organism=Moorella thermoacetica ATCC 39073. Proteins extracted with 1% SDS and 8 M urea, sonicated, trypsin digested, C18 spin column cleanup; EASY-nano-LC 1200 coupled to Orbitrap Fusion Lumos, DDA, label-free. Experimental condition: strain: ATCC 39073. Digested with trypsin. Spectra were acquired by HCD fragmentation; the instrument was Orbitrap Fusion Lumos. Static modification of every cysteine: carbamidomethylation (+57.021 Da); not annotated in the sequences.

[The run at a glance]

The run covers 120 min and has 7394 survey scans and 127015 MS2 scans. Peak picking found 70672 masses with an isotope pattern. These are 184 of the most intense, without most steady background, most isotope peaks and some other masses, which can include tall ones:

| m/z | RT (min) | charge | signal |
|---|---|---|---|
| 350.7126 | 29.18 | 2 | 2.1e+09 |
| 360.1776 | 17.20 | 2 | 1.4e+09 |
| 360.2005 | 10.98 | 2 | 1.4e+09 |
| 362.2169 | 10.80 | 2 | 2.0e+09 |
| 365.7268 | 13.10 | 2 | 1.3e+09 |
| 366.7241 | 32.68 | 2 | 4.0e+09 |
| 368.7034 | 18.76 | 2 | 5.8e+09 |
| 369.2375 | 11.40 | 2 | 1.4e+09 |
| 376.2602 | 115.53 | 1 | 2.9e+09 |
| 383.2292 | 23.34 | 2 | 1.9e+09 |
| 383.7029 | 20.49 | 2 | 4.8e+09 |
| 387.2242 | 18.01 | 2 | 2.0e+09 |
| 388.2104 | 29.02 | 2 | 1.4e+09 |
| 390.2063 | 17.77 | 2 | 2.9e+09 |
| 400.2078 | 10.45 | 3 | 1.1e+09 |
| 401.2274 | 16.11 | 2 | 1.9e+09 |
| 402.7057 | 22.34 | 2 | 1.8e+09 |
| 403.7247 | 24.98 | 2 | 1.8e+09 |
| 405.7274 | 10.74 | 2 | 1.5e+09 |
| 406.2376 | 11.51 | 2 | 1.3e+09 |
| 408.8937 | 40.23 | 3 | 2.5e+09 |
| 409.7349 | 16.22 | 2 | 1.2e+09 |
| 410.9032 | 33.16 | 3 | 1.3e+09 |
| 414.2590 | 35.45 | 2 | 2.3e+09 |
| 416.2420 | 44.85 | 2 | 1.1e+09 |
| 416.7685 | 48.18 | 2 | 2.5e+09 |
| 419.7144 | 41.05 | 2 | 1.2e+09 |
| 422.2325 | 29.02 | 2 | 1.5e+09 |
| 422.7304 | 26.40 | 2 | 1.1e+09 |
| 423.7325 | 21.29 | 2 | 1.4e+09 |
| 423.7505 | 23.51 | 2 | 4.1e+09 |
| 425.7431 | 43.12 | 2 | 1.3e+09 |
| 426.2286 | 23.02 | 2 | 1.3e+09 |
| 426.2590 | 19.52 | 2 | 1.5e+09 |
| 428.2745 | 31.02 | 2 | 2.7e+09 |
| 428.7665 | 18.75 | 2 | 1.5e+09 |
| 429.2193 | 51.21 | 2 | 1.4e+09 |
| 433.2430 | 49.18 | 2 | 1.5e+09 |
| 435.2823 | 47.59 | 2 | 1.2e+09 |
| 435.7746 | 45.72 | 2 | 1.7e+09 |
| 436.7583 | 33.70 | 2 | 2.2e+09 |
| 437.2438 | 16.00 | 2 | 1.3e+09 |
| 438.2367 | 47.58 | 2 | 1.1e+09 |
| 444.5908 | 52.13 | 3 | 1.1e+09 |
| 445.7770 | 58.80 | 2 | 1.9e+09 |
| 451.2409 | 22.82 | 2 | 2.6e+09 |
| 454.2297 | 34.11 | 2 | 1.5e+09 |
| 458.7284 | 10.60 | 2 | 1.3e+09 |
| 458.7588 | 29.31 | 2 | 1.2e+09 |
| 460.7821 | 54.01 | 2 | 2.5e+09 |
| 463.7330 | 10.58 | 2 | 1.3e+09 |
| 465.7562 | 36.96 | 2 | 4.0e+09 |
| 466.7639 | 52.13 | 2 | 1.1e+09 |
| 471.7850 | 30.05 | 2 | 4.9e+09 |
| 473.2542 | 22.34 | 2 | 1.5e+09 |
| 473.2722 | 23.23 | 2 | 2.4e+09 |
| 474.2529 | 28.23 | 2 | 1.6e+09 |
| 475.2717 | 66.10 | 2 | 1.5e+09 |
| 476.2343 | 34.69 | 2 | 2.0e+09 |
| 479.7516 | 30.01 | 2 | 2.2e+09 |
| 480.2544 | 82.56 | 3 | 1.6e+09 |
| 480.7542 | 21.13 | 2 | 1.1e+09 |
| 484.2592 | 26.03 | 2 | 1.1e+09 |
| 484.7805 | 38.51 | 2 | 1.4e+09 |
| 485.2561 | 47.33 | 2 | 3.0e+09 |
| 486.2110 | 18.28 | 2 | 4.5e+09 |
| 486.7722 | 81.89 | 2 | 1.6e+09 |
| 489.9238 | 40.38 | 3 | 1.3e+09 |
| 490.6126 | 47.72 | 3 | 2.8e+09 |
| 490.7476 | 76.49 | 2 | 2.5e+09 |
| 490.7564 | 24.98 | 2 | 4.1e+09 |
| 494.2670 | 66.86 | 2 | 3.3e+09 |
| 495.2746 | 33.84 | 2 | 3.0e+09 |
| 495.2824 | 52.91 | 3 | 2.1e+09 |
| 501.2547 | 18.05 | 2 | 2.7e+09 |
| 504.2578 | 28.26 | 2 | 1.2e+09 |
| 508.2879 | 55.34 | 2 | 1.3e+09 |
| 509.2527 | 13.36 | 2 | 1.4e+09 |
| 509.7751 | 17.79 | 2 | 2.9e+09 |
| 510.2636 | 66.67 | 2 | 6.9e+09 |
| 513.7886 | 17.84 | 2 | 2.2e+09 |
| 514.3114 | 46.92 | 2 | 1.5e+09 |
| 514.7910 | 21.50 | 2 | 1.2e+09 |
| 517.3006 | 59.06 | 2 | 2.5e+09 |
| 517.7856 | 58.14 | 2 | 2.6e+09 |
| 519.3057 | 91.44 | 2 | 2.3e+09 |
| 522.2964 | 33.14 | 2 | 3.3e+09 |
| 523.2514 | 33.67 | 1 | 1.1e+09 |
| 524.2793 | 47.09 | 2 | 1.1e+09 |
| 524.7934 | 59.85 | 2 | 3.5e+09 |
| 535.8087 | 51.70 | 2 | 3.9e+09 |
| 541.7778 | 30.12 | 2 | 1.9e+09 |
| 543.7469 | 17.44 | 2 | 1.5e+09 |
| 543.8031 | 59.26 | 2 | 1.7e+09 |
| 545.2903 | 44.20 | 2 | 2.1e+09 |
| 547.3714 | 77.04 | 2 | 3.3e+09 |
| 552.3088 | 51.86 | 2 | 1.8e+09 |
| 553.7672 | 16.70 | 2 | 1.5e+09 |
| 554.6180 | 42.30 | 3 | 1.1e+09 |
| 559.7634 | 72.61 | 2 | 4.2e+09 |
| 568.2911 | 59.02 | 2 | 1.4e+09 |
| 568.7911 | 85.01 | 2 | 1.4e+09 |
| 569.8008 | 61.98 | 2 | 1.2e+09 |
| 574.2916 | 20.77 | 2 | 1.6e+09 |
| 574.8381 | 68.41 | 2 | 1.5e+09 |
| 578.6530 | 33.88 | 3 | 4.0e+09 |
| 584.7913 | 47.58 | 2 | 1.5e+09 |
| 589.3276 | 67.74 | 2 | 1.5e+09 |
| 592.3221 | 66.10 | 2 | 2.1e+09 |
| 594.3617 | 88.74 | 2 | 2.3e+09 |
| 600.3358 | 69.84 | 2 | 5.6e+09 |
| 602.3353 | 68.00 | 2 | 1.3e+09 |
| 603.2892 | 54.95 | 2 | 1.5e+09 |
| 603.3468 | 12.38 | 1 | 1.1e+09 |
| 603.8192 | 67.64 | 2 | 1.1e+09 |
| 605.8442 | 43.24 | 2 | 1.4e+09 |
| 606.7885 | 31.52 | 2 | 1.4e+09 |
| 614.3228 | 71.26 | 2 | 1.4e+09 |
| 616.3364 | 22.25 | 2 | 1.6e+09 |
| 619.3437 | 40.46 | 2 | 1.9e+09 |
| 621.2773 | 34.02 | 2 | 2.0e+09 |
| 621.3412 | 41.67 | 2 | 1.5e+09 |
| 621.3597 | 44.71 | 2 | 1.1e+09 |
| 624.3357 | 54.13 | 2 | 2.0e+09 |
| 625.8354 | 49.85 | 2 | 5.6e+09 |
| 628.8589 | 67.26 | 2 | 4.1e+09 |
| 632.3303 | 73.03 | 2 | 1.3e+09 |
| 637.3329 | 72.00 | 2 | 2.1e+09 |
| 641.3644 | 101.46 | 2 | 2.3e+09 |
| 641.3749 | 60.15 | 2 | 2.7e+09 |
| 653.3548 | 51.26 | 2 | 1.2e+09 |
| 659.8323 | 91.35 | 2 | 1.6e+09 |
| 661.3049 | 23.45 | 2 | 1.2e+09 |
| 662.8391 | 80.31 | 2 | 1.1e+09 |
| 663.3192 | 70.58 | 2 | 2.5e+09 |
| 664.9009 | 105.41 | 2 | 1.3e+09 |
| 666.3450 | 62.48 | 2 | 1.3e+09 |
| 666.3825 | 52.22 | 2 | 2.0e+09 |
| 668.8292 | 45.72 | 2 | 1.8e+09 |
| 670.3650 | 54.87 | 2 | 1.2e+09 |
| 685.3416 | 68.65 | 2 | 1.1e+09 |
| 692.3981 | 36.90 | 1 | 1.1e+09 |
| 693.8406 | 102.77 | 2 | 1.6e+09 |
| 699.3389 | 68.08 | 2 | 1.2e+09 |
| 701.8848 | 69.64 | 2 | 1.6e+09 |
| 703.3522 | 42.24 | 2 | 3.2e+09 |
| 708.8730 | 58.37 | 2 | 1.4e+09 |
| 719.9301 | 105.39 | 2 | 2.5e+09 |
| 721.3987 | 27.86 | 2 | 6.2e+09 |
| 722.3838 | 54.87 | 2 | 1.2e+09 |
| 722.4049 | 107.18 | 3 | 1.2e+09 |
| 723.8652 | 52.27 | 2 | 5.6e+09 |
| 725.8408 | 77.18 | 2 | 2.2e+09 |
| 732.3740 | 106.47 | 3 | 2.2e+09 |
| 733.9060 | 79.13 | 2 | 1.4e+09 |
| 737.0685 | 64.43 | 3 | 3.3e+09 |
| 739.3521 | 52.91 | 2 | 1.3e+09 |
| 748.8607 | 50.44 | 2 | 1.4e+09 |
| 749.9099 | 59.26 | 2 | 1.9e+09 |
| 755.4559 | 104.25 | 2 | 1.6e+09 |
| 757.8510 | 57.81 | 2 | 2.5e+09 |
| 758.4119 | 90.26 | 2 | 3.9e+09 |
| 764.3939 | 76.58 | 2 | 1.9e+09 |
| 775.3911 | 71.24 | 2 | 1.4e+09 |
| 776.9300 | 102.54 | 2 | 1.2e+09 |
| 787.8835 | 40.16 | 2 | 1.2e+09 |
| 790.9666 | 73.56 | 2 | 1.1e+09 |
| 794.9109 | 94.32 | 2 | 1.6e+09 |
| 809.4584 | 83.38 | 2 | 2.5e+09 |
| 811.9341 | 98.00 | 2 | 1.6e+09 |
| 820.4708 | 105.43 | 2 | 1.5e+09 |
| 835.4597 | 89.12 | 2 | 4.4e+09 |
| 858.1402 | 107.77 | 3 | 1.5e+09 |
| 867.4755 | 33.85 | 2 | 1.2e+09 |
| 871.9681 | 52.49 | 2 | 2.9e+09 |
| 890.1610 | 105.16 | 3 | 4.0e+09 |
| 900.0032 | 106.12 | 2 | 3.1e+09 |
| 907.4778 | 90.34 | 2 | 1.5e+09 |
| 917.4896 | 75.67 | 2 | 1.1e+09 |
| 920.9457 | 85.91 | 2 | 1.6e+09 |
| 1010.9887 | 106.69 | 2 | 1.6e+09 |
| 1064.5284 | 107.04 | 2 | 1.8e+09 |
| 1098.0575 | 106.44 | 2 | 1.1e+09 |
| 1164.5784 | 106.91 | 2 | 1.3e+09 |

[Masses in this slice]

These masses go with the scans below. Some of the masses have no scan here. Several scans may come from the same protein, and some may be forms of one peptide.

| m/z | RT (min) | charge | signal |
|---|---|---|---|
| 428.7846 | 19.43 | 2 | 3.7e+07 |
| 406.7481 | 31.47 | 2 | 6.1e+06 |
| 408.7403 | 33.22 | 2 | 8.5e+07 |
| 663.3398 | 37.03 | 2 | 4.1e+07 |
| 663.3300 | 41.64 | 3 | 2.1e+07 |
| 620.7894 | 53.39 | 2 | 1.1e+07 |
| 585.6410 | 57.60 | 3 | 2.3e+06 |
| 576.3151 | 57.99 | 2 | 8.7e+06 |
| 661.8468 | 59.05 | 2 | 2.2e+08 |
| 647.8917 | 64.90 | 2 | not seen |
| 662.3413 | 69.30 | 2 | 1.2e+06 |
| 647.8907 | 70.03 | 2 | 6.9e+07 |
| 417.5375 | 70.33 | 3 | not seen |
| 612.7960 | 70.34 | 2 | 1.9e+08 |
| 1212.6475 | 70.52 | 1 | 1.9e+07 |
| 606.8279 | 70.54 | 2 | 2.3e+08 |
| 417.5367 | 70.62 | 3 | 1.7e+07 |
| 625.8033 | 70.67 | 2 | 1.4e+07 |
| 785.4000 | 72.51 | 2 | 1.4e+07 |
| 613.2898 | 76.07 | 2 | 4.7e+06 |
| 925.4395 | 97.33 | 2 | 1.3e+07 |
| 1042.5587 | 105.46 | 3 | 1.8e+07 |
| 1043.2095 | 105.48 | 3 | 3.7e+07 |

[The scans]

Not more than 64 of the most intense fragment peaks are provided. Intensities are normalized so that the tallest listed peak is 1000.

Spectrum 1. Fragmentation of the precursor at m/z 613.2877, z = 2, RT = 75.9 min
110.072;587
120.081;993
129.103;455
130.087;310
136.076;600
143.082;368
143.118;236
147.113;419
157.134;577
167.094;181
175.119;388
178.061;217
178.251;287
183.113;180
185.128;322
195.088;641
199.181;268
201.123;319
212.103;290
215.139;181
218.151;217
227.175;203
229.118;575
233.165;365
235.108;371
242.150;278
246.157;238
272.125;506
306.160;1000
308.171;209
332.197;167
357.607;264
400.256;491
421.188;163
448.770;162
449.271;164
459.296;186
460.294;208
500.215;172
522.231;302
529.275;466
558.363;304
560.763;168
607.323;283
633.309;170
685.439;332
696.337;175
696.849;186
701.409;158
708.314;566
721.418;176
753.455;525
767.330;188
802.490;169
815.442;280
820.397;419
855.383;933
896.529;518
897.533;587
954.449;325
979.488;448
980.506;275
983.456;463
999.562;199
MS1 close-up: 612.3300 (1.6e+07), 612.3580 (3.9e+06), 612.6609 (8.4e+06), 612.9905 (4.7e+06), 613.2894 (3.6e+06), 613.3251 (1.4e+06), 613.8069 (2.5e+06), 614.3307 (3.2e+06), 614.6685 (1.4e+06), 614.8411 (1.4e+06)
Identified fragments: 175.119 is y(1) +R, 306.160 is y(2) +M, 421.188 is y(3) +N(+0.98), 522.231 is y(4) +T, 708.314 is y(5) +W, 855.383 is y(6) +F, 954.449 is y(7) +V, 143.082 is b(2) +AA, 272.125 is b(3) +E, 120.081 is imm(F)
Call: AAEVFWTN(+0.98)MR, high, 99%
Protein: 4Fe-4S ferredoxin, iron-sulfur binding protein (Moth_1109, Q2RJG6)

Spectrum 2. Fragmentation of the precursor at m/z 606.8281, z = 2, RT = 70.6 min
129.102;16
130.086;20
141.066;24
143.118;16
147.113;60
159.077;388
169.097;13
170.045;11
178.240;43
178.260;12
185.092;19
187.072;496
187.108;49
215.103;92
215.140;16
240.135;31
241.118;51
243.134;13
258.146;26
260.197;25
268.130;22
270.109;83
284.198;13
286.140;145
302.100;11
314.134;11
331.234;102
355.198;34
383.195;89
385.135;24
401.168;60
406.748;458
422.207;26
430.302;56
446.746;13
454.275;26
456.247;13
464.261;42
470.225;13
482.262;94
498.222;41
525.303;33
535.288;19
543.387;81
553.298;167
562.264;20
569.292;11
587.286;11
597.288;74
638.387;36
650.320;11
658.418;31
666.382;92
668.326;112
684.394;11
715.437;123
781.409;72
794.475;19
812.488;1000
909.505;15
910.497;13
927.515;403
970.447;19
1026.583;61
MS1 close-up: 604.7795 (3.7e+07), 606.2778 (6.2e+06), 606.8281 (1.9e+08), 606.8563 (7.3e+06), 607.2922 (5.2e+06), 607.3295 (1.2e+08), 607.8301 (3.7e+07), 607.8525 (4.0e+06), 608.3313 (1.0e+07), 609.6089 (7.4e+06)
Identified fragments: 147.113 is y(1) +K, 260.197 is y(2) +I, 331.234 is y(3) +A, 430.302 is y(4) +V, 543.387 is y(5) +L, 658.418 is y(6) +D, 715.437 is y(7) +G, 812.488 is y(8) +P, 406.748 is y(8)(2+), 927.515 is y(9) +D, 464.261 is y(9)(2+), 1026.583 is y(10) +V, 187.072 is b(2) +DA, 286.140 is b(3) +V, 401.168 is b(4) +D, 498.222 is b(5) +P, 129.102 is y(1)-H2O, 130.086 is y(1)-NH3, 794.475 is y(8)-H2O, 909.505 is y(9)-H2O, 910.497 is y(9)-NH3, 268.130 is b(3)-H2O, 159.077 is a(2), 258.146 is a(3), 470.225 is a(5), 187.108 is int(VD-CO), 215.103 is int(VD), 270.109 is int(DPG), 284.198 is int(LVA), 383.195 is int(AVDP), 385.135 is int(DPGD), 482.262 is int(PGDLV), 553.298 is int(PGDLVA)
Call: DAVDPGDLVAIK, high, 99%
Protein: 4Fe-4S ferredoxin, iron-sulfur binding protein (Moth_1109, Q2RJG6)

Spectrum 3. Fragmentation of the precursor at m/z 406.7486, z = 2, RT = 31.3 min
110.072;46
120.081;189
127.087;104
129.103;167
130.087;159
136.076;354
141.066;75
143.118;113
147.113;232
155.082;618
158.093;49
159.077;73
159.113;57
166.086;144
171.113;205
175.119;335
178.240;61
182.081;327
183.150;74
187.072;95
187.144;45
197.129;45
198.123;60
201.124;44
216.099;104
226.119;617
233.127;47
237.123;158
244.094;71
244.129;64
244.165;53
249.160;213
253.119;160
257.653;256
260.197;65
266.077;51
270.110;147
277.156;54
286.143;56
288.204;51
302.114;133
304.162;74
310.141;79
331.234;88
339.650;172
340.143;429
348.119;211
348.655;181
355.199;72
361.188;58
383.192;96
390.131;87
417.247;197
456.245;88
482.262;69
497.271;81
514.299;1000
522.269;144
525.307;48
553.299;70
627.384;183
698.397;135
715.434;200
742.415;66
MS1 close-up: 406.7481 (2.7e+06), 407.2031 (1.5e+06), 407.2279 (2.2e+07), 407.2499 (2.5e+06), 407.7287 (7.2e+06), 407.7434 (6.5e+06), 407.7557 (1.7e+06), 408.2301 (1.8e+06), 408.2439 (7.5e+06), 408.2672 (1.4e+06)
Relative to scan 2, this peptide measures about 400.16 Da lighter. The peaks in common include scan 2's y(1), y(2), y(3) and y(7).
Identified fragments: 147.113 is y(1) +K, 260.197 is y(2) +I, 331.234 is y(3) +A, 715.434 is y(7), 155.082 is b(2) +PG, 270.110 is b(3) +D, 383.192 is b(4) +L, 482.262 is b(5) +V, 553.299 is b(6) +A, 129.103 is y(1)-H2O, 130.087 is y(1)-NH3, 127.087 is a(2), 355.199 is a(4), 525.307 is a(6), 286.143 is int(GDL)
Call: PGDLVAIK, high, 99%
Protein: 4Fe-4S ferredoxin, iron-sulfur binding protein (Moth_1109, Q2RJG6)

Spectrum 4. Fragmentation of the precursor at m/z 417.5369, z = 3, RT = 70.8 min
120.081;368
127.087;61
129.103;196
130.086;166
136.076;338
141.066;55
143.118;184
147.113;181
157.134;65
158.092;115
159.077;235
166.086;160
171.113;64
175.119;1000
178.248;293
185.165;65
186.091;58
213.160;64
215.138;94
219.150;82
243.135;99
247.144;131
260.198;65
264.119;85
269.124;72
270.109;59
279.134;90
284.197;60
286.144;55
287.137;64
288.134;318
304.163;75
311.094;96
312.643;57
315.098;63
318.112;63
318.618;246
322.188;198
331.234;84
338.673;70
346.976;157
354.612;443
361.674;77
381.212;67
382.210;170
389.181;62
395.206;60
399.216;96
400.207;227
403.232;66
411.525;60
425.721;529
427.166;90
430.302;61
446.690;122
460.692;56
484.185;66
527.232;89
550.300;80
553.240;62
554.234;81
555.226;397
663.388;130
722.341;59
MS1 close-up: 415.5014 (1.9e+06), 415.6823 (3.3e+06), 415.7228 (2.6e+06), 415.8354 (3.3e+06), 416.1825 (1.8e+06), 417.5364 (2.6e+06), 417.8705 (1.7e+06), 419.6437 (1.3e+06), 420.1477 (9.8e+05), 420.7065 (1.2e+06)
Against scan 2, this peptide measures about 37.95 Da heavier. Shared peaks include that scan's b(3), y(1), y(2), y(3) and y(4). Moved by the same mass, divided by the ion's charge: that scan's y(8)(2+) to 425.721.
Identified fragments: 147.113 is y(1) +K, 260.198 is y(2) +I, 331.234 is y(3) +A, 430.302 is y(4) +V, 425.721 is y(8)(2+), 286.144 is b(3) +DAV, 129.103 is y(1)-H2O, 130.086 is y(1)-NH3, 159.077 is a(2)
Call: DAVDPGDLVAIK and a calcium ion in place of two protons (+37.947 Da), position not fixed by the fragments, fairly high, 90%
Protein: 4Fe-4S ferredoxin, iron-sulfur binding protein (Moth_1109, Q2RJG6)

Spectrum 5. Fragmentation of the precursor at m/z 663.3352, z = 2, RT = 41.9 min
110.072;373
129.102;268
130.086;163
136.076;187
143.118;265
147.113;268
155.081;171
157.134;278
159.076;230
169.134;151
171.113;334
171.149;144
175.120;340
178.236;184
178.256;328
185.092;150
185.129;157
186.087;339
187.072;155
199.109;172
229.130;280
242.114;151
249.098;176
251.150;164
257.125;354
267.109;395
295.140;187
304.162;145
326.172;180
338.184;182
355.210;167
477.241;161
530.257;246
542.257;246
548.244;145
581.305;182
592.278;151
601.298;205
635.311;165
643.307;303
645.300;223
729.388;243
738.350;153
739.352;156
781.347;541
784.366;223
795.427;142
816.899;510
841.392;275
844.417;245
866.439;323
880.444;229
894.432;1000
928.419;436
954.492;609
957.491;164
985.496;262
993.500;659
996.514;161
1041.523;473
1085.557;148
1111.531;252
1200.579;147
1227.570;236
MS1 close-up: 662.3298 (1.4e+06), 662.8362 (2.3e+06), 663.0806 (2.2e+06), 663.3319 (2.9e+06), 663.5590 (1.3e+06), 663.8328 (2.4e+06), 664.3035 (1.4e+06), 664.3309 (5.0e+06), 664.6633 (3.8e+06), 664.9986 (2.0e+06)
Identified fragments: 175.120 is y(1) +R, 581.305 is y(5), 795.427 is y(7) +TL, 996.514 is y(9) +SN, 1111.531 is y(10) +D, 136.076 is imm(Y)
Call: LTDSNTLYVGSR, low, 60%; else something unlisted, low, 40%
Protein: 4Fe-4S ferredoxin, iron-sulfur binding protein (Moth_1109, Q2RJG6), if the peptide is right

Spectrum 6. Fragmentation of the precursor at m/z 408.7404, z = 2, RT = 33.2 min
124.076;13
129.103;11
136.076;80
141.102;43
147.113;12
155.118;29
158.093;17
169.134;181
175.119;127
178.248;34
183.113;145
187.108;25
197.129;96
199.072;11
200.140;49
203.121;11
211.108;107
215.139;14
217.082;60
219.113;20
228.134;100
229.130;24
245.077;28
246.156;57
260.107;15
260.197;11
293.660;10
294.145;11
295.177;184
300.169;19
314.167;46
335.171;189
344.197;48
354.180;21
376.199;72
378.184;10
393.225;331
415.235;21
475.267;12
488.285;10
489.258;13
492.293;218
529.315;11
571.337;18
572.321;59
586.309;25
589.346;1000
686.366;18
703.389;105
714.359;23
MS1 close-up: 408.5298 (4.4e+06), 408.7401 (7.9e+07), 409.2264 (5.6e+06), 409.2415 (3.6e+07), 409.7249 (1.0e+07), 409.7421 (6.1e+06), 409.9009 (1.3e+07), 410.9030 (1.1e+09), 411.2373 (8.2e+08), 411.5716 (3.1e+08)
Identified fragments: 175.119 is y(1) +R, 246.156 is y(2) +A, 393.225 is y(3) +F, 492.293 is y(4) +V, 589.346 is y(5) +P, 295.177 is y(5)(2+), 703.389 is y(6) +N, 228.134 is b(2) +IN, 158.093 is y(1)-NH3, 229.130 is y(2)-NH3, 376.199 is y(3)-NH3, 475.267 is y(4)-NH3, 572.321 is y(5)-NH3, 686.366 is y(6)-NH3, 211.108 is b(2)-NH3, 200.140 is a(2), 169.134 is int(PV-CO), 197.129 is int(PV), 219.113 is int(FA), 344.197 is int(PVF), 415.235 is int(PVFA)
Call: INPVFAR, high, 99%
Protein: 4Fe-4S ferredoxin, iron-sulfur binding protein (Moth_1109, Q2RJG6)

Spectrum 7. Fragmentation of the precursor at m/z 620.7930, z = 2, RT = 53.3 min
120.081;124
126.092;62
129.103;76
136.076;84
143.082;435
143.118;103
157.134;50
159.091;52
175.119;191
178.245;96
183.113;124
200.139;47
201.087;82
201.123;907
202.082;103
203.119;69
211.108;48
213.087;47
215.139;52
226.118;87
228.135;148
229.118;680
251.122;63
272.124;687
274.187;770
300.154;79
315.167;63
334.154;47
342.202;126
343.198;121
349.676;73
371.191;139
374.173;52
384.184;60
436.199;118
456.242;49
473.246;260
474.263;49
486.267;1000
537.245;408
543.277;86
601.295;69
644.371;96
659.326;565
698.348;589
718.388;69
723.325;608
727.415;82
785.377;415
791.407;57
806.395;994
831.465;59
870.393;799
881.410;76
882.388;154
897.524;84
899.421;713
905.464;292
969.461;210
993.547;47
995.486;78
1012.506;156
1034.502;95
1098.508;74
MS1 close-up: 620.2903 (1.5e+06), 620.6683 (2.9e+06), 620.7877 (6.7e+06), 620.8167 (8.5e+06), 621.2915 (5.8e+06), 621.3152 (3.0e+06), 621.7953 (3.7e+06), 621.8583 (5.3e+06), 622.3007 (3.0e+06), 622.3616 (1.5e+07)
Compared with scan 1, this peptide measures about 15.01 Da heavier. Recurring here: that scan's b(2), b(3) and y(1). Shifted by that mass: that scan's y(3) to 436.199, y(4) to 537.245, y(5) to 723.325, y(6) to 870.393, y(7) to 969.461.
Identified fragments: 175.119 is y(1) +R, 436.199 is y(3) +NM(+15.99), 537.245 is y(4) +T, 723.325 is y(5) +W, 870.393 is y(6) +F, 969.461 is y(7) +V, 1098.508 is y(8) +E, 143.082 is b(2) +AA, 272.124 is b(3) +E, 371.191 is b(4) +V, 473.246 is y(4)-CH4SO, 659.326 is y(5)-CH4SO, 806.395 is y(6)-CH4SO, 905.464 is y(7)-CH4SO, 1034.502 is y(8)-CH4SO, 343.198 is a(4), 300.154 is int(AEV), 120.081 is imm(F), 159.091 is imm(W)
Call: AAEVFWTNM(+15.99)R, high, 99%
Protein: 4Fe-4S ferredoxin, iron-sulfur binding protein (Moth_1109, Q2RJG6)
Apparently also in the isolation window: DLLNSPDPDVR (2+, m/z 620.81): 229.118 is b(2), 274.187 is y(2), 342.202 is b(3), 456.242 is b(4), 486.267 is y(4), 543.277 is b(5), 601.295 is y(5), 698.348 is y(6), 785.377 is y(7), 899.421 is y(8), 1012.506 is y(9)

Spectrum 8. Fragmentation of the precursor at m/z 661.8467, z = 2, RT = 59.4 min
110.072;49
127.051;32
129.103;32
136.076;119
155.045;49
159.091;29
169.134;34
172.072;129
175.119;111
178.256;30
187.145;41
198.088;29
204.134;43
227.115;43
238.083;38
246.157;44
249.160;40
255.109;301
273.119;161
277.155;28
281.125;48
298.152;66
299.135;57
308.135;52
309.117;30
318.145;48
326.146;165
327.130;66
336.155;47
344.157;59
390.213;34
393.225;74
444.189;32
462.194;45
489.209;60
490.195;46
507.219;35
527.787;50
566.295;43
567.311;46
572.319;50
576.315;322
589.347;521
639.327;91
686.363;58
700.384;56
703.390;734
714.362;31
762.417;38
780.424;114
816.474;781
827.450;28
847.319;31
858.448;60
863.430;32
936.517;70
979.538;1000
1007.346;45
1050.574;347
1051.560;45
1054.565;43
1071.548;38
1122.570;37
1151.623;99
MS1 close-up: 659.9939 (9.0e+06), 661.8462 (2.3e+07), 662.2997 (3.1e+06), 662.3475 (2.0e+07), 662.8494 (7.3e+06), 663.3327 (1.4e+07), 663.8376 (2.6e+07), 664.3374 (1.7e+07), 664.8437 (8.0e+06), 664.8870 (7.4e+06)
Compared with scan 6, this peptide measures about 506.21 Da heavier. Recurring here: that scan's y(1), y(2), y(3), y(5) and y(6).
Identified fragments: 175.119 is y(1) +R, 246.157 is y(2) +A, 393.225 is y(3) +F, 589.347 is y(5) +PV, 703.390 is y(6) +N, 816.474 is y(7) +I, 979.538 is y(8) +Y, 1050.574 is y(9) +A, 1151.623 is y(10) +T, 576.315 is y(10)(2+), 172.072 is b(2) +GN, 273.119 is b(3) +T, 344.157 is b(4) +A, 507.219 is b(5) +Y, 572.319 is y(5)-NH3, 686.363 is y(6)-NH3, 567.311 is y(10)-H2O(2+), 155.045 is b(2)-NH3, 255.109 is b(3)-H2O, 326.146 is b(4)-H2O, 327.130 is b(4)-NH3, 489.209 is b(5)-H2O, 490.195 is b(5)-NH3, 249.160 is int(YI-CO), 277.155 is int(YI), 318.145 is int(TAY-H2O), 336.155 is int(TAY), 136.076 is imm(Y)
Call: GNTAYINPVFAR, high, 99%
Protein: 4Fe-4S ferredoxin, iron-sulfur binding protein (Moth_1109, Q2RJG6)

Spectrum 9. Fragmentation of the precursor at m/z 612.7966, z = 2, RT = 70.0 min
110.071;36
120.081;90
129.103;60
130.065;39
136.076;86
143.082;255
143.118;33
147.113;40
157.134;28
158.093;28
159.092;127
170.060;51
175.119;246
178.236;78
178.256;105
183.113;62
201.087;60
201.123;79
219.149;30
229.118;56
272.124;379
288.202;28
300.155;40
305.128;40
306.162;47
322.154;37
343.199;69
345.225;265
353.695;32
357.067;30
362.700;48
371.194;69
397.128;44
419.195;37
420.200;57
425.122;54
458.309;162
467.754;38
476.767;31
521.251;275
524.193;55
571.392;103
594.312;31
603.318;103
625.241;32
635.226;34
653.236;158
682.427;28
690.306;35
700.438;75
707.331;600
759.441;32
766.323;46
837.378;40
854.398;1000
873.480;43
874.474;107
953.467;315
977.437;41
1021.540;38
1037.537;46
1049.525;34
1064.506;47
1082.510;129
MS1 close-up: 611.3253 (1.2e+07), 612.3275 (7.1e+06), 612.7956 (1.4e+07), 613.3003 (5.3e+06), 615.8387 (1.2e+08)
Against scan 1, the neutral mass is about 0.98 Da lighter. Recurring here: that scan's b(2), b(3), y(1) and y(2). Shifted by that mass: scan 1's y(3) to 420.200, y(4) to 521.251, y(5) to 707.331, y(6) to 854.398, y(7) to 953.467.
Identified fragments: 175.119 is y(1) +R, 306.162 is y(2) +M, 420.200 is y(3) +N, 521.251 is y(4) +T, 707.331 is y(5) +W, 854.398 is y(6) +F, 953.467 is y(7) +V, 1082.510 is y(8) +E, 143.082 is b(2) +AA, 272.124 is b(3) +E, 371.194 is b(4) +V, 158.093 is y(1)-NH3, 690.306 is y(5)-NH3, 837.378 is y(6)-NH3, 419.195 is y(6)-NH3(2+), 1064.506 is y(8)-H2O, 343.199 is a(4), 201.087 is int(AE), 201.123 is int(EV-CO), 229.118 is int(EV), 300.155 is int(AEV), 120.081 is imm(F), 159.092 is imm(W)
Call: AAEVFWTNMR, high, 99%
Protein: 4Fe-4S ferredoxin, iron-sulfur binding protein (Moth_1109, Q2RJG6)

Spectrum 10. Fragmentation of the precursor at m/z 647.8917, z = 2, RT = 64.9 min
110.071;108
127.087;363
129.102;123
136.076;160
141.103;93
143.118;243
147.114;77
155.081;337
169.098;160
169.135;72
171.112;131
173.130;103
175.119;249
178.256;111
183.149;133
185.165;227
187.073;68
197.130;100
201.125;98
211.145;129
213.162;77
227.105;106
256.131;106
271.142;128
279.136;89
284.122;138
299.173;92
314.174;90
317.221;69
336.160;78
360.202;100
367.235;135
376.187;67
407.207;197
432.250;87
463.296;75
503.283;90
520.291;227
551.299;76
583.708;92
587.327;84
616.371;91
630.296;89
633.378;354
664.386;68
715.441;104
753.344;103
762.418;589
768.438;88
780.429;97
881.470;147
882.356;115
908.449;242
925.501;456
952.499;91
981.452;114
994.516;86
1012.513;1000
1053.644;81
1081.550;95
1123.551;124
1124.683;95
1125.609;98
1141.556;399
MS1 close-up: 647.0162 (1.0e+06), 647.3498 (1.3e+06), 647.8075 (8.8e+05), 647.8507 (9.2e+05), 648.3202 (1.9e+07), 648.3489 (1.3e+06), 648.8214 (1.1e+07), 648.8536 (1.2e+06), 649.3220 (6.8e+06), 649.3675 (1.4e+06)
Identified fragments: 147.114 is y(1) +K, 317.221 is y(3) +GL, 432.250 is y(4) +D, 503.283 is y(5) +A, 616.371 is y(6) +I, 715.441 is y(7) +V, 463.296 is y(9)(2+) +PL, 1053.644 is y(11) +GA, 1124.683 is y(12) +A, 171.112 is b(2) +AV, 299.173 is b(4) +AG, 129.102 is y(1)-H2O, 143.118 is a(2)
Call: AVAGAPLVIADGLK, fairly high, 90%
Protein: 4Fe-4S ferredoxin, iron-sulfur binding protein (Moth_1109, Q2RJG6)

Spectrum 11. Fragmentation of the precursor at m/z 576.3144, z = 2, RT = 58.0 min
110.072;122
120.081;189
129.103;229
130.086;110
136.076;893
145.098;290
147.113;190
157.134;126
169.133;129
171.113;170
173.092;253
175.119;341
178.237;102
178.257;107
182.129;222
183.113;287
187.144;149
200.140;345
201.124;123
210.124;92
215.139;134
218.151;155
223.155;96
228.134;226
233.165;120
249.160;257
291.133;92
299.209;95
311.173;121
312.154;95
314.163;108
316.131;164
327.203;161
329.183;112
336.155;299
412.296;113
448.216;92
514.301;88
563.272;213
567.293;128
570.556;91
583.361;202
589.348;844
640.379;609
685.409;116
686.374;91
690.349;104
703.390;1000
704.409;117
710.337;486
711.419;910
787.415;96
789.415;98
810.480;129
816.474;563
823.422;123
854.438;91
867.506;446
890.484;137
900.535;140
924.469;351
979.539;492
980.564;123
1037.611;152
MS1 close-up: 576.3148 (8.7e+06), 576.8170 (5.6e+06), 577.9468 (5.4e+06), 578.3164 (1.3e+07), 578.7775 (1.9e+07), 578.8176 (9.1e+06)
Against scan 8, this peptide measures about 171.06 Da lighter. The peaks in common include that scan's y(1), y(5), y(6), y(7) and y(8). Shifted by that mass: that scan's b(4) to 173.092 (b(2) here), b(5) to 336.155 (b(3) here).
Identified fragments: 175.119 is y(1) +R, 589.348 is y(5), 703.390 is y(6) +N, 816.474 is y(7) +I, 979.539 is y(8) +Y, 173.092 is b(2) +TA, 336.155 is b(3) +Y, 145.098 is a(2), 311.173 is int(NPV), 120.081 is imm(F), 136.076 is imm(Y)
Call: TAYINPVFAR, high, 99%
Protein: 4Fe-4S ferredoxin, iron-sulfur binding protein (Moth_1109, Q2RJG6)

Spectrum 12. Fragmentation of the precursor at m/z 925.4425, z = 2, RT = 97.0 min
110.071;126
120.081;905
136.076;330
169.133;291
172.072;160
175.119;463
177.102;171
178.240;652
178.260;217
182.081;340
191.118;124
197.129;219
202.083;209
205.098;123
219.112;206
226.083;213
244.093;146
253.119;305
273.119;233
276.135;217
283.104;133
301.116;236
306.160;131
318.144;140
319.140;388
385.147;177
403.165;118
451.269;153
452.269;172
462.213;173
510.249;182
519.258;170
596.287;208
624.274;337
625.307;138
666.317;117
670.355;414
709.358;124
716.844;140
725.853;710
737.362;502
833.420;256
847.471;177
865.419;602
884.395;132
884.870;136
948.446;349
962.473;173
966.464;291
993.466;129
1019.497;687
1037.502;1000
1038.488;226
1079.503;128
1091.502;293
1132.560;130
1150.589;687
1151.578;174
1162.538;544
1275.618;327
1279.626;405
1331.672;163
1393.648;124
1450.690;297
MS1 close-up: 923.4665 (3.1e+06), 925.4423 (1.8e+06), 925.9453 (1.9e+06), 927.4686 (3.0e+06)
Identified fragments: 182.081 is y(1) +Y, 253.119 is y(2) +A, 202.083 is b(2) +SN, 273.119 is b(3) +A, 624.274 is b(6) +VDH, 737.362 is b(7) +L, 865.419 is b(8) +Q, 966.464 is b(9) +T, 1037.502 is b(10) +A, 519.258 is b(10)(2+), 1150.589 is b(11) +I, 1279.626 is b(12) +E, 1450.690 is b(14) +NG, 725.853 is b(14)(2+), 948.446 is b(9)-H2O, 1019.497 is b(10)-H2O, 510.249 is b(10)-H2O(2+), 716.844 is b(14)-H2O(2+), 709.358 is a(7), 172.072 is int(NG), 177.102 is int(GF-CO), 191.118 is int(FA-CO), 205.098 is int(GF), 219.112 is int(FA), 226.083 is int(EN-H2O), 244.093 is int(EN), 276.135 is int(GFA), 283.104 is int(ENG-H2O), 301.116 is int(ENG), 319.140 is int(NGF), 110.071 is imm(H), 120.081 is imm(F), 136.076 is imm(Y)
Call: SNAVDHLQTAIENGFAY, high, 99%
Protein: 4Fe-4S ferredoxin, iron-sulfur binding protein (Moth_1109, Q2RJG6)

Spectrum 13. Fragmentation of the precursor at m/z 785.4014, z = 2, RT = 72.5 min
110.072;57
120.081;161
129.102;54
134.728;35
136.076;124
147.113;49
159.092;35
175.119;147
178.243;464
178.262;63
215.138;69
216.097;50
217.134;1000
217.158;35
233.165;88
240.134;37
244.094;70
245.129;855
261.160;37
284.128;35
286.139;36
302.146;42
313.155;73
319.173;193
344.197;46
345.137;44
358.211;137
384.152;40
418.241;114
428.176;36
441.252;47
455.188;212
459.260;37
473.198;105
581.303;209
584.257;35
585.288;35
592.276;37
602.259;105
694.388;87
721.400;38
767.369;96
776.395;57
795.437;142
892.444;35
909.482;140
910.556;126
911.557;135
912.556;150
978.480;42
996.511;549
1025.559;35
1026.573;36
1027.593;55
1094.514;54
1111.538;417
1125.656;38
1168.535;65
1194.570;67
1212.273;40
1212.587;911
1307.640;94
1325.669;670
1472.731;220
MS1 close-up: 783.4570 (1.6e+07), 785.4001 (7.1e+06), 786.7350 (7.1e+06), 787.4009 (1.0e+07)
Identified fragments: 175.119 is y(1) +R, 319.173 is y(3) +GS, 418.241 is y(4) +V, 581.303 is y(5) +Y, 694.388 is y(6) +L, 795.437 is y(7) +T, 909.482 is y(8) +N, 996.511 is y(9) +S, 1111.538 is y(10) +D, 1212.587 is y(11) +T, 1325.669 is y(12) +L, 1472.731 is y(13) +F, 245.129 is b(2) +PF, 358.211 is b(3) +L, 459.260 is b(4) +T, 302.146 is y(3)-NH3, 892.444 is y(8)-NH3, 1094.514 is y(10)-NH3, 1194.570 is y(11)-H2O, 441.252 is b(4)-H2O, 217.134 is a(2), 776.395 is precursor-H2O(2+), 215.138 is int(LT), 216.097 is int(NT), 233.165 is int(FL-CO), 261.160 is int(FL), 120.081 is imm(F), 136.076 is imm(Y)
Call: PFLTDSNTLYVGSR, high, 99%
Protein: 4Fe-4S ferredoxin, iron-sulfur binding protein (Moth_1109, Q2RJG6)

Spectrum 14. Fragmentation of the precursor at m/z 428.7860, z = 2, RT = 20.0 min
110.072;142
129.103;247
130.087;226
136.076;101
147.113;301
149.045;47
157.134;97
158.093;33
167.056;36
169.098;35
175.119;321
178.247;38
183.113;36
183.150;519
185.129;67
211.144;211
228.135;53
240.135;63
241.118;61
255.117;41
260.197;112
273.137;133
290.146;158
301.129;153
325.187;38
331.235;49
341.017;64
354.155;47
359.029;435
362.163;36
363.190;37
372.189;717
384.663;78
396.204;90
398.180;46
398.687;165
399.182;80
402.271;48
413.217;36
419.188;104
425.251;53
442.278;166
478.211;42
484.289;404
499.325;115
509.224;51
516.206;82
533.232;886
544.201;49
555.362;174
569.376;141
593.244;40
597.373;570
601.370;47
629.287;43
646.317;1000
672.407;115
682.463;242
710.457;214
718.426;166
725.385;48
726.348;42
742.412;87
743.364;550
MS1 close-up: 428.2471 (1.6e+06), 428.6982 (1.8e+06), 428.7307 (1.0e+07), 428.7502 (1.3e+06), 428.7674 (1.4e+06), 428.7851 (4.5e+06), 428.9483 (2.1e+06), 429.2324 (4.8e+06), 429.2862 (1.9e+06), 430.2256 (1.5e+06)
Identified fragments: 147.113 is y(1) +K, 260.197 is y(2) +I, 484.289 is b(4), 597.373 is b(5) +L, 710.457 is b(6) +I, 129.103 is y(1)-H2O, 130.087 is y(1)-NH3, 569.376 is a(5), 682.463 is a(6)
Call: RVVELIK, medium, 80%; else something unlisted, very low, 20%
Protein: 4Fe-4S ferredoxin, iron-sulfur binding protein (Moth_1109, Q2RJG6), if the peptide is right
Apparently also in the isolation window: INEPAAIK (2+, m/z 428.25): 228.135 is b(2), 331.235 is y(3), 402.271 is y(4), 499.325 is y(5), 742.412 is y(7)

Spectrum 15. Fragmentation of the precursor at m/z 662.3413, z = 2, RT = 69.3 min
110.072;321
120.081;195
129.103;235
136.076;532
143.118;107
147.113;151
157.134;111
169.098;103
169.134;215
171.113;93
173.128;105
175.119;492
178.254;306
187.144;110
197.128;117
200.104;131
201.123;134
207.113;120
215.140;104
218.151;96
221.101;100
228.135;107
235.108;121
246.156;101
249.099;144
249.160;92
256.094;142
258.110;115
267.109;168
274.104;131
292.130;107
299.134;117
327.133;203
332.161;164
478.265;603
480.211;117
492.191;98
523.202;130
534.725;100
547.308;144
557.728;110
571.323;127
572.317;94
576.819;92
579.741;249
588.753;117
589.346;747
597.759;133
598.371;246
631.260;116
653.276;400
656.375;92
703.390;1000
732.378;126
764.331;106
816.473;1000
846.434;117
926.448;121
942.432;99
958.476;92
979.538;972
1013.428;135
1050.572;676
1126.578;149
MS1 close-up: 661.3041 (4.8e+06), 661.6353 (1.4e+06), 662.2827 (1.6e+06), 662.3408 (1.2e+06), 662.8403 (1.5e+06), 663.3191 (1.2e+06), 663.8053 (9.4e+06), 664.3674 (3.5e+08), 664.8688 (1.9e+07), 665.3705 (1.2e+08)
Relative to scan 8, this peptide measures about 0.99 Da heavier. The peaks in common include that scan's y(1), y(2), y(5), y(6), y(7), y(8) and y(9). Moved by the same mass: that scan's b(3) to 274.104.
Identified fragments: 175.119 is y(1) +R, 246.156 is y(2) +A, 589.346 is y(5) +PVF, 703.390 is y(6) +N, 816.473 is y(7) +I, 979.538 is y(8) +Y, 1050.572 is y(9) +A, 274.104 is b(3) +GN(+0.98)T, 572.317 is y(5)-NH3, 256.094 is b(3)-H2O, 327.133 is b(4)-H2O, 169.134 is int(PV-CO), 197.128 is int(PV), 207.113 is int(AY-CO), 228.135 is int(IN), 235.108 is int(AY), 120.081 is imm(F), 136.076 is imm(Y)
Call: GN(+0.98)TAYINPVFAR, high, 98%
Protein: 4Fe-4S ferredoxin, iron-sulfur binding protein (Moth_1109, Q2RJG6)

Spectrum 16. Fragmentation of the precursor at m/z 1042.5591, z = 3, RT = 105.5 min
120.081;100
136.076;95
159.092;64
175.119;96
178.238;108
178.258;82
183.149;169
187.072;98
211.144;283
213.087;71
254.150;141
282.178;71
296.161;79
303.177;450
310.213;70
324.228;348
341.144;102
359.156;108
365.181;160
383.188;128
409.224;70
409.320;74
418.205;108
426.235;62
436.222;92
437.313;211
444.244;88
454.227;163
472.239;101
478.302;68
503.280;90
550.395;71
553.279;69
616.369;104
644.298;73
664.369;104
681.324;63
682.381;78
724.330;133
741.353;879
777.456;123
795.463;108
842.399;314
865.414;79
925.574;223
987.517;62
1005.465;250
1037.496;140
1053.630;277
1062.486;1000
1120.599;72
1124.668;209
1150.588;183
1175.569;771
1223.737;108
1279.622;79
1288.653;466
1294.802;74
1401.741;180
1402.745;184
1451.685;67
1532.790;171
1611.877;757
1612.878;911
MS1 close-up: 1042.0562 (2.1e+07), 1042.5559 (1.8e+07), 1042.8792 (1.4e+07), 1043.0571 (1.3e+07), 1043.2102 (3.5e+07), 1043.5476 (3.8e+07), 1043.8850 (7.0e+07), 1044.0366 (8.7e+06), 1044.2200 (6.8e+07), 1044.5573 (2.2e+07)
Against scan 12, this peptide measures about 1275.79 Da heavier. The peaks in common include scan 12's b(8), b(10), b(11) and b(12).
Identified fragments: 503.280 is y(5), 616.369 is y(6) +I, 925.574 is y(9) +PLV, 1053.630 is y(11) +GA, 1124.668 is y(12) +A, 1223.737 is y(13) +V, 865.414 is b(8), 1037.496 is b(10) +TA, 1150.588 is b(11) +I, 1279.622 is b(12) +E, 120.081 is imm(F), 136.076 is imm(Y)
Call: SNAVDHLQTAIENGFAYAVAGAPLVIADGLK, fairly high, 90%
Protein: 4Fe-4S ferredoxin, iron-sulfur binding protein (Moth_1109, Q2RJG6)

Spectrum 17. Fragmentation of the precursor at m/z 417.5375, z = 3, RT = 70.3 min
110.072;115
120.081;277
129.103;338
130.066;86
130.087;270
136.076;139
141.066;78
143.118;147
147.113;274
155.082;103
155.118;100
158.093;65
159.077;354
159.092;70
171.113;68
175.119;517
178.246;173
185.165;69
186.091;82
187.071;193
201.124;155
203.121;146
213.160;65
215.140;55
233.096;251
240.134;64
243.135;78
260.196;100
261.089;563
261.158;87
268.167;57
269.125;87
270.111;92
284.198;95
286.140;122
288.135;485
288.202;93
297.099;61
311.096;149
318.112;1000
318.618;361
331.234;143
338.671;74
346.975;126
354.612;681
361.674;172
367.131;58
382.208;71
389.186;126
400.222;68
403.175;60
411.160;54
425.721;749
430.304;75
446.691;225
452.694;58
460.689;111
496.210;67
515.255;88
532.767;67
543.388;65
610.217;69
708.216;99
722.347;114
The same precursor as scan 4. The peaks in common include that scan's b(3), y(1), y(2), y(3), y(4) and y(8)(2+).
Identified fragments: 147.113 is y(1) +K, 260.196 is y(2) +I, 331.234 is y(3) +A, 430.304 is y(4) +V, 543.388 is y(5) +L, 425.721 is y(8)(2+) +PGD(+37.95), 532.767 is y(10)(2+) +VD, 187.071 is b(2) +DA, 286.140 is b(3) +V, 708.216 is b(7), 129.103 is y(1)-H2O, 130.087 is y(1)-NH3, 159.077 is a(2), 270.111 is int(DPG), 284.198 is int(LVA)
Call: DAVDPGDLVAIK with a calcium ion in place of two protons (+37.947 Da); the site is not settled, fairly high, 90%
Protein: 4Fe-4S ferredoxin, iron-sulfur binding protein (Moth_1109, Q2RJG6)

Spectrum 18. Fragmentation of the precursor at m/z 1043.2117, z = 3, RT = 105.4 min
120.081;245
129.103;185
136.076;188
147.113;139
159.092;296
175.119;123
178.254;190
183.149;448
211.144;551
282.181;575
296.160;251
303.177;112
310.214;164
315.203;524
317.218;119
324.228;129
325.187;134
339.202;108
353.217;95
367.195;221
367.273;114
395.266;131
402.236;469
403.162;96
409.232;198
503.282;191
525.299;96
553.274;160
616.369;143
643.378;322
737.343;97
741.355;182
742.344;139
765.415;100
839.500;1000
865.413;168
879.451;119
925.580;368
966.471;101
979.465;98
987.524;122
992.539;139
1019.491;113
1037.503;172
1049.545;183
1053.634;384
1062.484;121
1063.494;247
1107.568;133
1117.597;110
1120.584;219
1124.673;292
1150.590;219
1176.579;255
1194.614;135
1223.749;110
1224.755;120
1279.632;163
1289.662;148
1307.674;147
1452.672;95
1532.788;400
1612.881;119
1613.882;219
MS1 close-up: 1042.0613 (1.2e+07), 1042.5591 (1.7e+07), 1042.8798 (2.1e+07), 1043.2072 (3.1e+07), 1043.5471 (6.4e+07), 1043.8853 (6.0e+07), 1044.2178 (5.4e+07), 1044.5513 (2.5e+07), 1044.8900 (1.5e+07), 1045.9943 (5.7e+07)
Identified fragments: 147.113 is y(1) +K, 317.218 is y(3) +GL, 503.282 is y(5) +AD, 616.369 is y(6) +I, 925.580 is y(9) +PLV, 1053.634 is y(11) +GA, 1124.673 is y(12) +A, 1223.749 is y(13) +V, 865.413 is b(8), 966.471 is b(9) +T, 1037.503 is b(10) +A, 1150.590 is b(11) +I, 1279.632 is b(12) +E, 129.103 is y(1)-H2O, 1019.491 is b(10)-H2O, 282.181 is int(APL), 310.214 is int(PLV), 339.202 is int(GAPL), 120.081 is imm(F), 136.076 is imm(Y), 1224.755 is y(13) isotope
Call: SNAVDHLQTAIEN(+0.98)GFAYAVAGAPLVIADGLK picked at isotope +1, fairly high, 85%; else something unlisted, very low, 15%
Protein: 4Fe-4S ferredoxin, iron-sulfur binding protein (Moth_1109, Q2RJG6)

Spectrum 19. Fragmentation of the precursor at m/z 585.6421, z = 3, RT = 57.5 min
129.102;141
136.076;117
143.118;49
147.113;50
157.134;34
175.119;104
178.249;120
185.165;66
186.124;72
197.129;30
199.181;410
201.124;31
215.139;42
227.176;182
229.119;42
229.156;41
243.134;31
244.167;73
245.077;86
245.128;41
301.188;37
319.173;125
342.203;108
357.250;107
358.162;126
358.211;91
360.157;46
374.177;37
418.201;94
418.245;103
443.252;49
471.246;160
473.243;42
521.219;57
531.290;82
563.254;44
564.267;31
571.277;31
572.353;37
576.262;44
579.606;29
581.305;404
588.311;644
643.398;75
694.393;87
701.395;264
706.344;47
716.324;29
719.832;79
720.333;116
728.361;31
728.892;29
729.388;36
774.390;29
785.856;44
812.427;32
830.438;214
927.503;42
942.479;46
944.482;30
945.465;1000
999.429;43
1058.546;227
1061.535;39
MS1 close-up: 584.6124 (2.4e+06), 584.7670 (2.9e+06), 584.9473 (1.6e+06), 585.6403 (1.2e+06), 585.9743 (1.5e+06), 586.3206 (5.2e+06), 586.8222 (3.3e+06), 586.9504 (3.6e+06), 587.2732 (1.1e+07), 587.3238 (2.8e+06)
Against scan 13, the neutral mass is about 185.12 Da heavier. Shared peaks include scan 13's y(1), y(3), y(4), y(5) and y(6).
Identified fragments: 175.119 is y(1) +R, 319.173 is y(3) +GS, 418.245 is y(4) +V, 581.305 is y(5) +Y, 694.393 is y(6) +L, 186.124 is b(2) +GK, 1061.535 is b(10), 245.128 is y(2)-NH3, 564.267 is y(5)-NH3, 728.361 is y(13)-NH3(2+), 942.479 is b(9)-H2O, 136.076 is imm(Y)
Call: GKPFLTDSNTLYVGSR, fairly high, 90%
Protein: 4Fe-4S ferredoxin, iron-sulfur binding protein (Moth_1109, Q2RJG6)
Apparently also in the isolation window: ILDEIGIGGER (2+, m/z 586.32): 227.176 is b(2), 342.203 is b(3), 471.246 is b(4), 531.290 is y(5), 588.311 is y(6), 701.395 is y(7), 830.438 is y(8), 945.465 is y(9), 1058.546 is y(10)

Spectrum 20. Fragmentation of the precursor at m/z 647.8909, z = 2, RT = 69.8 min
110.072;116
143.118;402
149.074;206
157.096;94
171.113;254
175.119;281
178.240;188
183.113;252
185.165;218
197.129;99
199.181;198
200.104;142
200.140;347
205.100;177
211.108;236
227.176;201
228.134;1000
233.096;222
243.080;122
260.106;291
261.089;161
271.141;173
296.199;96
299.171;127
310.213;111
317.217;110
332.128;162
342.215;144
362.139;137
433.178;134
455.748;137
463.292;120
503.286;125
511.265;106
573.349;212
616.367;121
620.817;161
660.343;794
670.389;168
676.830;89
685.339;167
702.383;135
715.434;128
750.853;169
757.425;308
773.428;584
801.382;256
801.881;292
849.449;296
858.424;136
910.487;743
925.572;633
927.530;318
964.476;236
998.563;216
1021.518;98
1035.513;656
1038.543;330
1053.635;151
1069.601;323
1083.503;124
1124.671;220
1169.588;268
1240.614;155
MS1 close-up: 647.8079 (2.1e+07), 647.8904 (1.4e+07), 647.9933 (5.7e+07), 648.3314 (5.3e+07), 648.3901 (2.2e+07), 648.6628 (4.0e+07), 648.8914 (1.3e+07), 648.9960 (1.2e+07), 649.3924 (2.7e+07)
The same precursor as scan 10, but 5 min later. Shared peaks include that scan's b(4), y(3), y(5), y(6), y(7), y(9)(2+), y(11) and y(12).
Identified fragments: 317.217 is y(3) +GLK, 503.286 is y(5) +AD, 616.367 is y(6) +I, 715.434 is y(7) +V, 925.572 is y(9) +PL, 463.292 is y(9)(2+), 1053.635 is y(11) +GA, 1124.671 is y(12) +A, 171.113 is b(2) +AV, 299.171 is b(4) +AG, 143.118 is a(2)
Call: AVAGAPLVIADGLK, high, 99%
Protein: 4Fe-4S ferredoxin, iron-sulfur binding protein (Moth_1109, Q2RJG6)

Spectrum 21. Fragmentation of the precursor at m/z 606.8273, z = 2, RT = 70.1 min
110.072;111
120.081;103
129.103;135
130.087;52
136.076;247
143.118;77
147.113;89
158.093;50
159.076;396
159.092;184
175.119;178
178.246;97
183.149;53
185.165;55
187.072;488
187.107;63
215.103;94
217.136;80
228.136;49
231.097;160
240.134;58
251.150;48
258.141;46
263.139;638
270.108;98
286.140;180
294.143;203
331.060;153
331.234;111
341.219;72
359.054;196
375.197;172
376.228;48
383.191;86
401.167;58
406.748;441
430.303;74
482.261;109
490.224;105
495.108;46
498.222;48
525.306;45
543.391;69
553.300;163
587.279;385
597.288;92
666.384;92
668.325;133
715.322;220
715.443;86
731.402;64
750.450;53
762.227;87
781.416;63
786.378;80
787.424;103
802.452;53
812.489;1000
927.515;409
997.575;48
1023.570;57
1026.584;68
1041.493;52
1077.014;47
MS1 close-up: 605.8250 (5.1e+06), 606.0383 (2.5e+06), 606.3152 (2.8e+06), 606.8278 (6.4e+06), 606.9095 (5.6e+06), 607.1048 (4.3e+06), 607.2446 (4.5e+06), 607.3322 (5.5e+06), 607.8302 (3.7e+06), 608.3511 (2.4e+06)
The same precursor as scan 2 and at about the same time. The peaks in common include scan 2's y(1), y(3), y(4), y(5), y(8), y(8)(2+), y(9) and y(10).
Identified fragments: 147.113 is y(1) +K, 331.234 is y(3) +AI, 430.303 is y(4) +V, 543.391 is y(5) +L, 812.489 is y(8) +PGD, 406.748 is y(8)(2+), 927.515 is y(9) +D, 1026.584 is y(10) +V, 187.072 is b(2) +DA, 286.140 is b(3) +V, 401.167 is b(4) +D, 498.222 is b(5) +P, 129.103 is y(1)-H2O, 130.087 is y(1)-NH3, 159.076 is a(2), 270.108 is int(DPG), 383.191 is int(AVDP), 482.261 is int(PGDLV), 553.300 is int(PGDLVA)
Call: DAVDPGDLVAIK, high, 99%
Protein: 4Fe-4S ferredoxin, iron-sulfur binding protein (Moth_1109, Q2RJG6)

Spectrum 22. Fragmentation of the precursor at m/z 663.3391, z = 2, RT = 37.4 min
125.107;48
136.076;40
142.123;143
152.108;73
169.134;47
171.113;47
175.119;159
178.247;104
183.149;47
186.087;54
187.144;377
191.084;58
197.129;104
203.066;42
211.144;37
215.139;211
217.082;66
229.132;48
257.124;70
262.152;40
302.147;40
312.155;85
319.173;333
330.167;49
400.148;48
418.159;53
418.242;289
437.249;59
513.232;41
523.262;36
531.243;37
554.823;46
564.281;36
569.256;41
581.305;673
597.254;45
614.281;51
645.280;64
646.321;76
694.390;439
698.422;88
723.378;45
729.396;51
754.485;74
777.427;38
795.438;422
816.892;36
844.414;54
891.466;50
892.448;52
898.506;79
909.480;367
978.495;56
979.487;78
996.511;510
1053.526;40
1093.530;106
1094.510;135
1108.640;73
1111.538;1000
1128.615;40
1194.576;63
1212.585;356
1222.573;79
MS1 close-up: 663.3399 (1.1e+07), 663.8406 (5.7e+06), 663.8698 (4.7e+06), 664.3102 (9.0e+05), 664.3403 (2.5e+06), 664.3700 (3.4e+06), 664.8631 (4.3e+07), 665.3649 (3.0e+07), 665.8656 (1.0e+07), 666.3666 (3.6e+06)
Compared with scan 13, the neutral mass is about 244.12 Da lighter. Shared peaks include that scan's y(4), y(5), y(6), y(7), y(8), y(9), y(10) and y(11). Shifted by that mass: that scan's b(4) to 215.139 (b(2) here).
Identified fragments: 175.119 is y(1) +R, 262.152 is y(2) +S, 319.173 is y(3) +G, 418.242 is y(4) +V, 581.305 is y(5) +Y, 694.390 is y(6) +L, 795.438 is y(7) +T, 909.480 is y(8) +N, 996.511 is y(9) +S, 1111.538 is y(10) +D, 1212.585 is y(11) +T, 215.139 is b(2) +LT, 330.167 is b(3) +D, 531.243 is b(5) +SN, 302.147 is y(3)-NH3, 564.281 is y(5)-NH3, 777.427 is y(7)-H2O, 891.466 is y(8)-H2O, 892.448 is y(8)-NH3, 978.495 is y(9)-H2O, 979.487 is y(9)-NH3, 1093.530 is y(10)-H2O, 1094.510 is y(10)-NH3, 1194.576 is y(11)-H2O, 197.129 is b(2)-H2O, 312.155 is b(3)-H2O, 513.232 is b(5)-H2O, 614.281 is b(6)-H2O, 187.144 is a(2), 203.066 is int(DS), 217.082 is int(TD), 418.159 is int(TDSN), 136.076 is imm(Y)
Call: LTDSNTLYVGSR, high, 99%
Protein: 4Fe-4S ferredoxin, iron-sulfur binding protein (Moth_1109, Q2RJG6)

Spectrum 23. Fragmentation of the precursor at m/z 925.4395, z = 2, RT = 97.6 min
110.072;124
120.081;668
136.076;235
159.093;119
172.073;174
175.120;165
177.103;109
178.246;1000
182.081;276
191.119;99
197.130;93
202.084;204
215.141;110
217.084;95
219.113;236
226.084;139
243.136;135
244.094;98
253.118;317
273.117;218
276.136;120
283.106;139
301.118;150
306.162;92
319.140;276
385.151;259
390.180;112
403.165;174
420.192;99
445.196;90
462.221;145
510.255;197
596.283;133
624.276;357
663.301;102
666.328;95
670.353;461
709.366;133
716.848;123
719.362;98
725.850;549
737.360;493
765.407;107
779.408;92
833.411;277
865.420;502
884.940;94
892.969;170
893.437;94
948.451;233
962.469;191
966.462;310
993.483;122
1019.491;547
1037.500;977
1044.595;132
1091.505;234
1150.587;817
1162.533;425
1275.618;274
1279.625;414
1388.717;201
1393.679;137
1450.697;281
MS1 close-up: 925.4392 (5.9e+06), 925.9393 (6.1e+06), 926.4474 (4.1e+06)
The same precursor as scan 12. Shared peaks include scan 12's b(9), b(10), b(11), b(12), b(14), b(14)(2+), y(1) and y(2).
Identified fragments: 182.081 is y(1) +Y, 253.118 is y(2) +A, 202.084 is b(2) +SN, 273.117 is b(3) +A, 624.276 is b(6) +VDH, 737.360 is b(7) +L, 865.420 is b(8) +Q, 966.462 is b(9) +T, 1037.500 is b(10) +A, 1150.587 is b(11) +I, 1279.625 is b(12) +E, 1393.679 is b(13) +N, 1450.697 is b(14) +G, 725.850 is b(14)(2+), 948.451 is b(9)-H2O, 1019.491 is b(10)-H2O, 510.255 is b(10)-H2O(2+), 716.848 is b(14)-H2O(2+), 596.283 is a(6), 709.366 is a(7), 172.073 is int(NG), 191.119 is int(FA-CO), 215.141 is int(IE-CO), 219.113 is int(FA), 226.084 is int(EN-H2O), 243.136 is int(IE), 244.094 is int(EN), 276.136 is int(GFA), 319.140 is int(NGF), 390.180 is int(NGFA), 110.072 is imm(H), 120.081 is imm(F), 136.076 is imm(Y)
Call: SNAVDHLQTAIENGFAY, high, 99%
Protein: 4Fe-4S ferredoxin, iron-sulfur binding protein (Moth_1109, Q2RJG6)

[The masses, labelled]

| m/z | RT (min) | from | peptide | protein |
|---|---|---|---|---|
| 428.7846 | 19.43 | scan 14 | RVVELIK (uncertain) | 4Fe-4S ferredoxin, iron-sulfur binding protein (Q2RJG6), if the peptide is right |
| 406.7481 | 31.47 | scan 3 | PGDLVAIK | 4Fe-4S ferredoxin, iron-sulfur binding protein (Q2RJG6) |
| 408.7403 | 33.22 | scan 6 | INPVFAR | 4Fe-4S ferredoxin, iron-sulfur binding protein (Q2RJG6) |
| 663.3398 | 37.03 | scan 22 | LTDSNTLYVGSR | 4Fe-4S ferredoxin, iron-sulfur binding protein (Q2RJG6) |
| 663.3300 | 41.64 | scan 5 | LTDSNTLYVGSR (uncertain) | 4Fe-4S ferredoxin, iron-sulfur binding protein (Q2RJG6), if the peptide is right |
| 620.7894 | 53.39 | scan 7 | AAEVFWTNM(+15.99)R | 4Fe-4S ferredoxin, iron-sulfur binding protein (Q2RJG6) |
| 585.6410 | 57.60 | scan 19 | GKPFLTDSNTLYVGSR | 4Fe-4S ferredoxin, iron-sulfur binding protein (Q2RJG6) |
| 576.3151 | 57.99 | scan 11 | TAYINPVFAR | 4Fe-4S ferredoxin, iron-sulfur binding protein (Q2RJG6) |
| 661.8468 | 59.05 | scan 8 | GNTAYINPVFAR | 4Fe-4S ferredoxin, iron-sulfur binding protein (Q2RJG6) |
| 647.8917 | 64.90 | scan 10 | AVAGAPLVIADGLK | 4Fe-4S ferredoxin, iron-sulfur binding protein (Q2RJG6) |
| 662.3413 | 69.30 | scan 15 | GN(+0.98)TAYINPVFAR | 4Fe-4S ferredoxin, iron-sulfur binding protein (Q2RJG6) |
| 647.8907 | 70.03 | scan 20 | AVAGAPLVIADGLK | 4Fe-4S ferredoxin, iron-sulfur binding protein (Q2RJG6) |
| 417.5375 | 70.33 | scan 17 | DAVDPGDLVAIK plus a calcium ion in place of two protons (+37.947 Da), site not determined | 4Fe-4S ferredoxin, iron-sulfur binding protein (Q2RJG6) |
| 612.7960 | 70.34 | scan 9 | AAEVFWTNMR | 4Fe-4S ferredoxin, iron-sulfur binding protein (Q2RJG6) |
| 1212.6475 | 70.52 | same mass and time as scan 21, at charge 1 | DAVDPGDLVAIK | 4Fe-4S ferredoxin, iron-sulfur binding protein (Q2RJG6) |
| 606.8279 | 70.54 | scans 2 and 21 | DAVDPGDLVAIK | 4Fe-4S ferredoxin, iron-sulfur binding protein (Q2RJG6) |
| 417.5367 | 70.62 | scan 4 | DAVDPGDLVAIK plus a calcium ion in place of two protons (+37.947 Da), site not determined | 4Fe-4S ferredoxin, iron-sulfur binding protein (Q2RJG6) |
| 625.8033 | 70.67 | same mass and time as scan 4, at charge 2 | DAVDPGDLVAIK plus a calcium ion in place of two protons (+37.947 Da), site not determined | 4Fe-4S ferredoxin, iron-sulfur binding protein (Q2RJG6) |
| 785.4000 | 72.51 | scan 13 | PFLTDSNTLYVGSR | 4Fe-4S ferredoxin, iron-sulfur binding protein (Q2RJG6) |
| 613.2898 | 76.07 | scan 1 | AAEVFWTN(+0.98)MR | 4Fe-4S ferredoxin, iron-sulfur binding protein (Q2RJG6) |
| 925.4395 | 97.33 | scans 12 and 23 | SNAVDHLQTAIENGFAY | 4Fe-4S ferredoxin, iron-sulfur binding protein (Q2RJG6) |
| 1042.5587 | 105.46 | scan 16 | SNAVDHLQTAIENGFAYAVAGAPLVIADGLK | 4Fe-4S ferredoxin, iron-sulfur binding protein (Q2RJG6) |
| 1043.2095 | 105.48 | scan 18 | SNAVDHLQTAIEN(+0.98)GFAYAVAGAPLVIADGLK picked at isotope +1 | 4Fe-4S ferredoxin, iron-sulfur binding protein (Q2RJG6) |

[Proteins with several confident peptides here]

- Scans 1, 2, 3, 4, 6, 7, 8, 9, 10, 11, 12, 13, 15, 16, 17, 18, 19, 20, 21, 22 and 23: 12 peptides of 4Fe-4S ferredoxin, iron-sulfur binding protein (Moth_1109, Q2RJG6). These scans cover residues 2-11, 33-44, 51-62 and 73-119 of its 365 residues. Scans 5 and 14 may belong here too.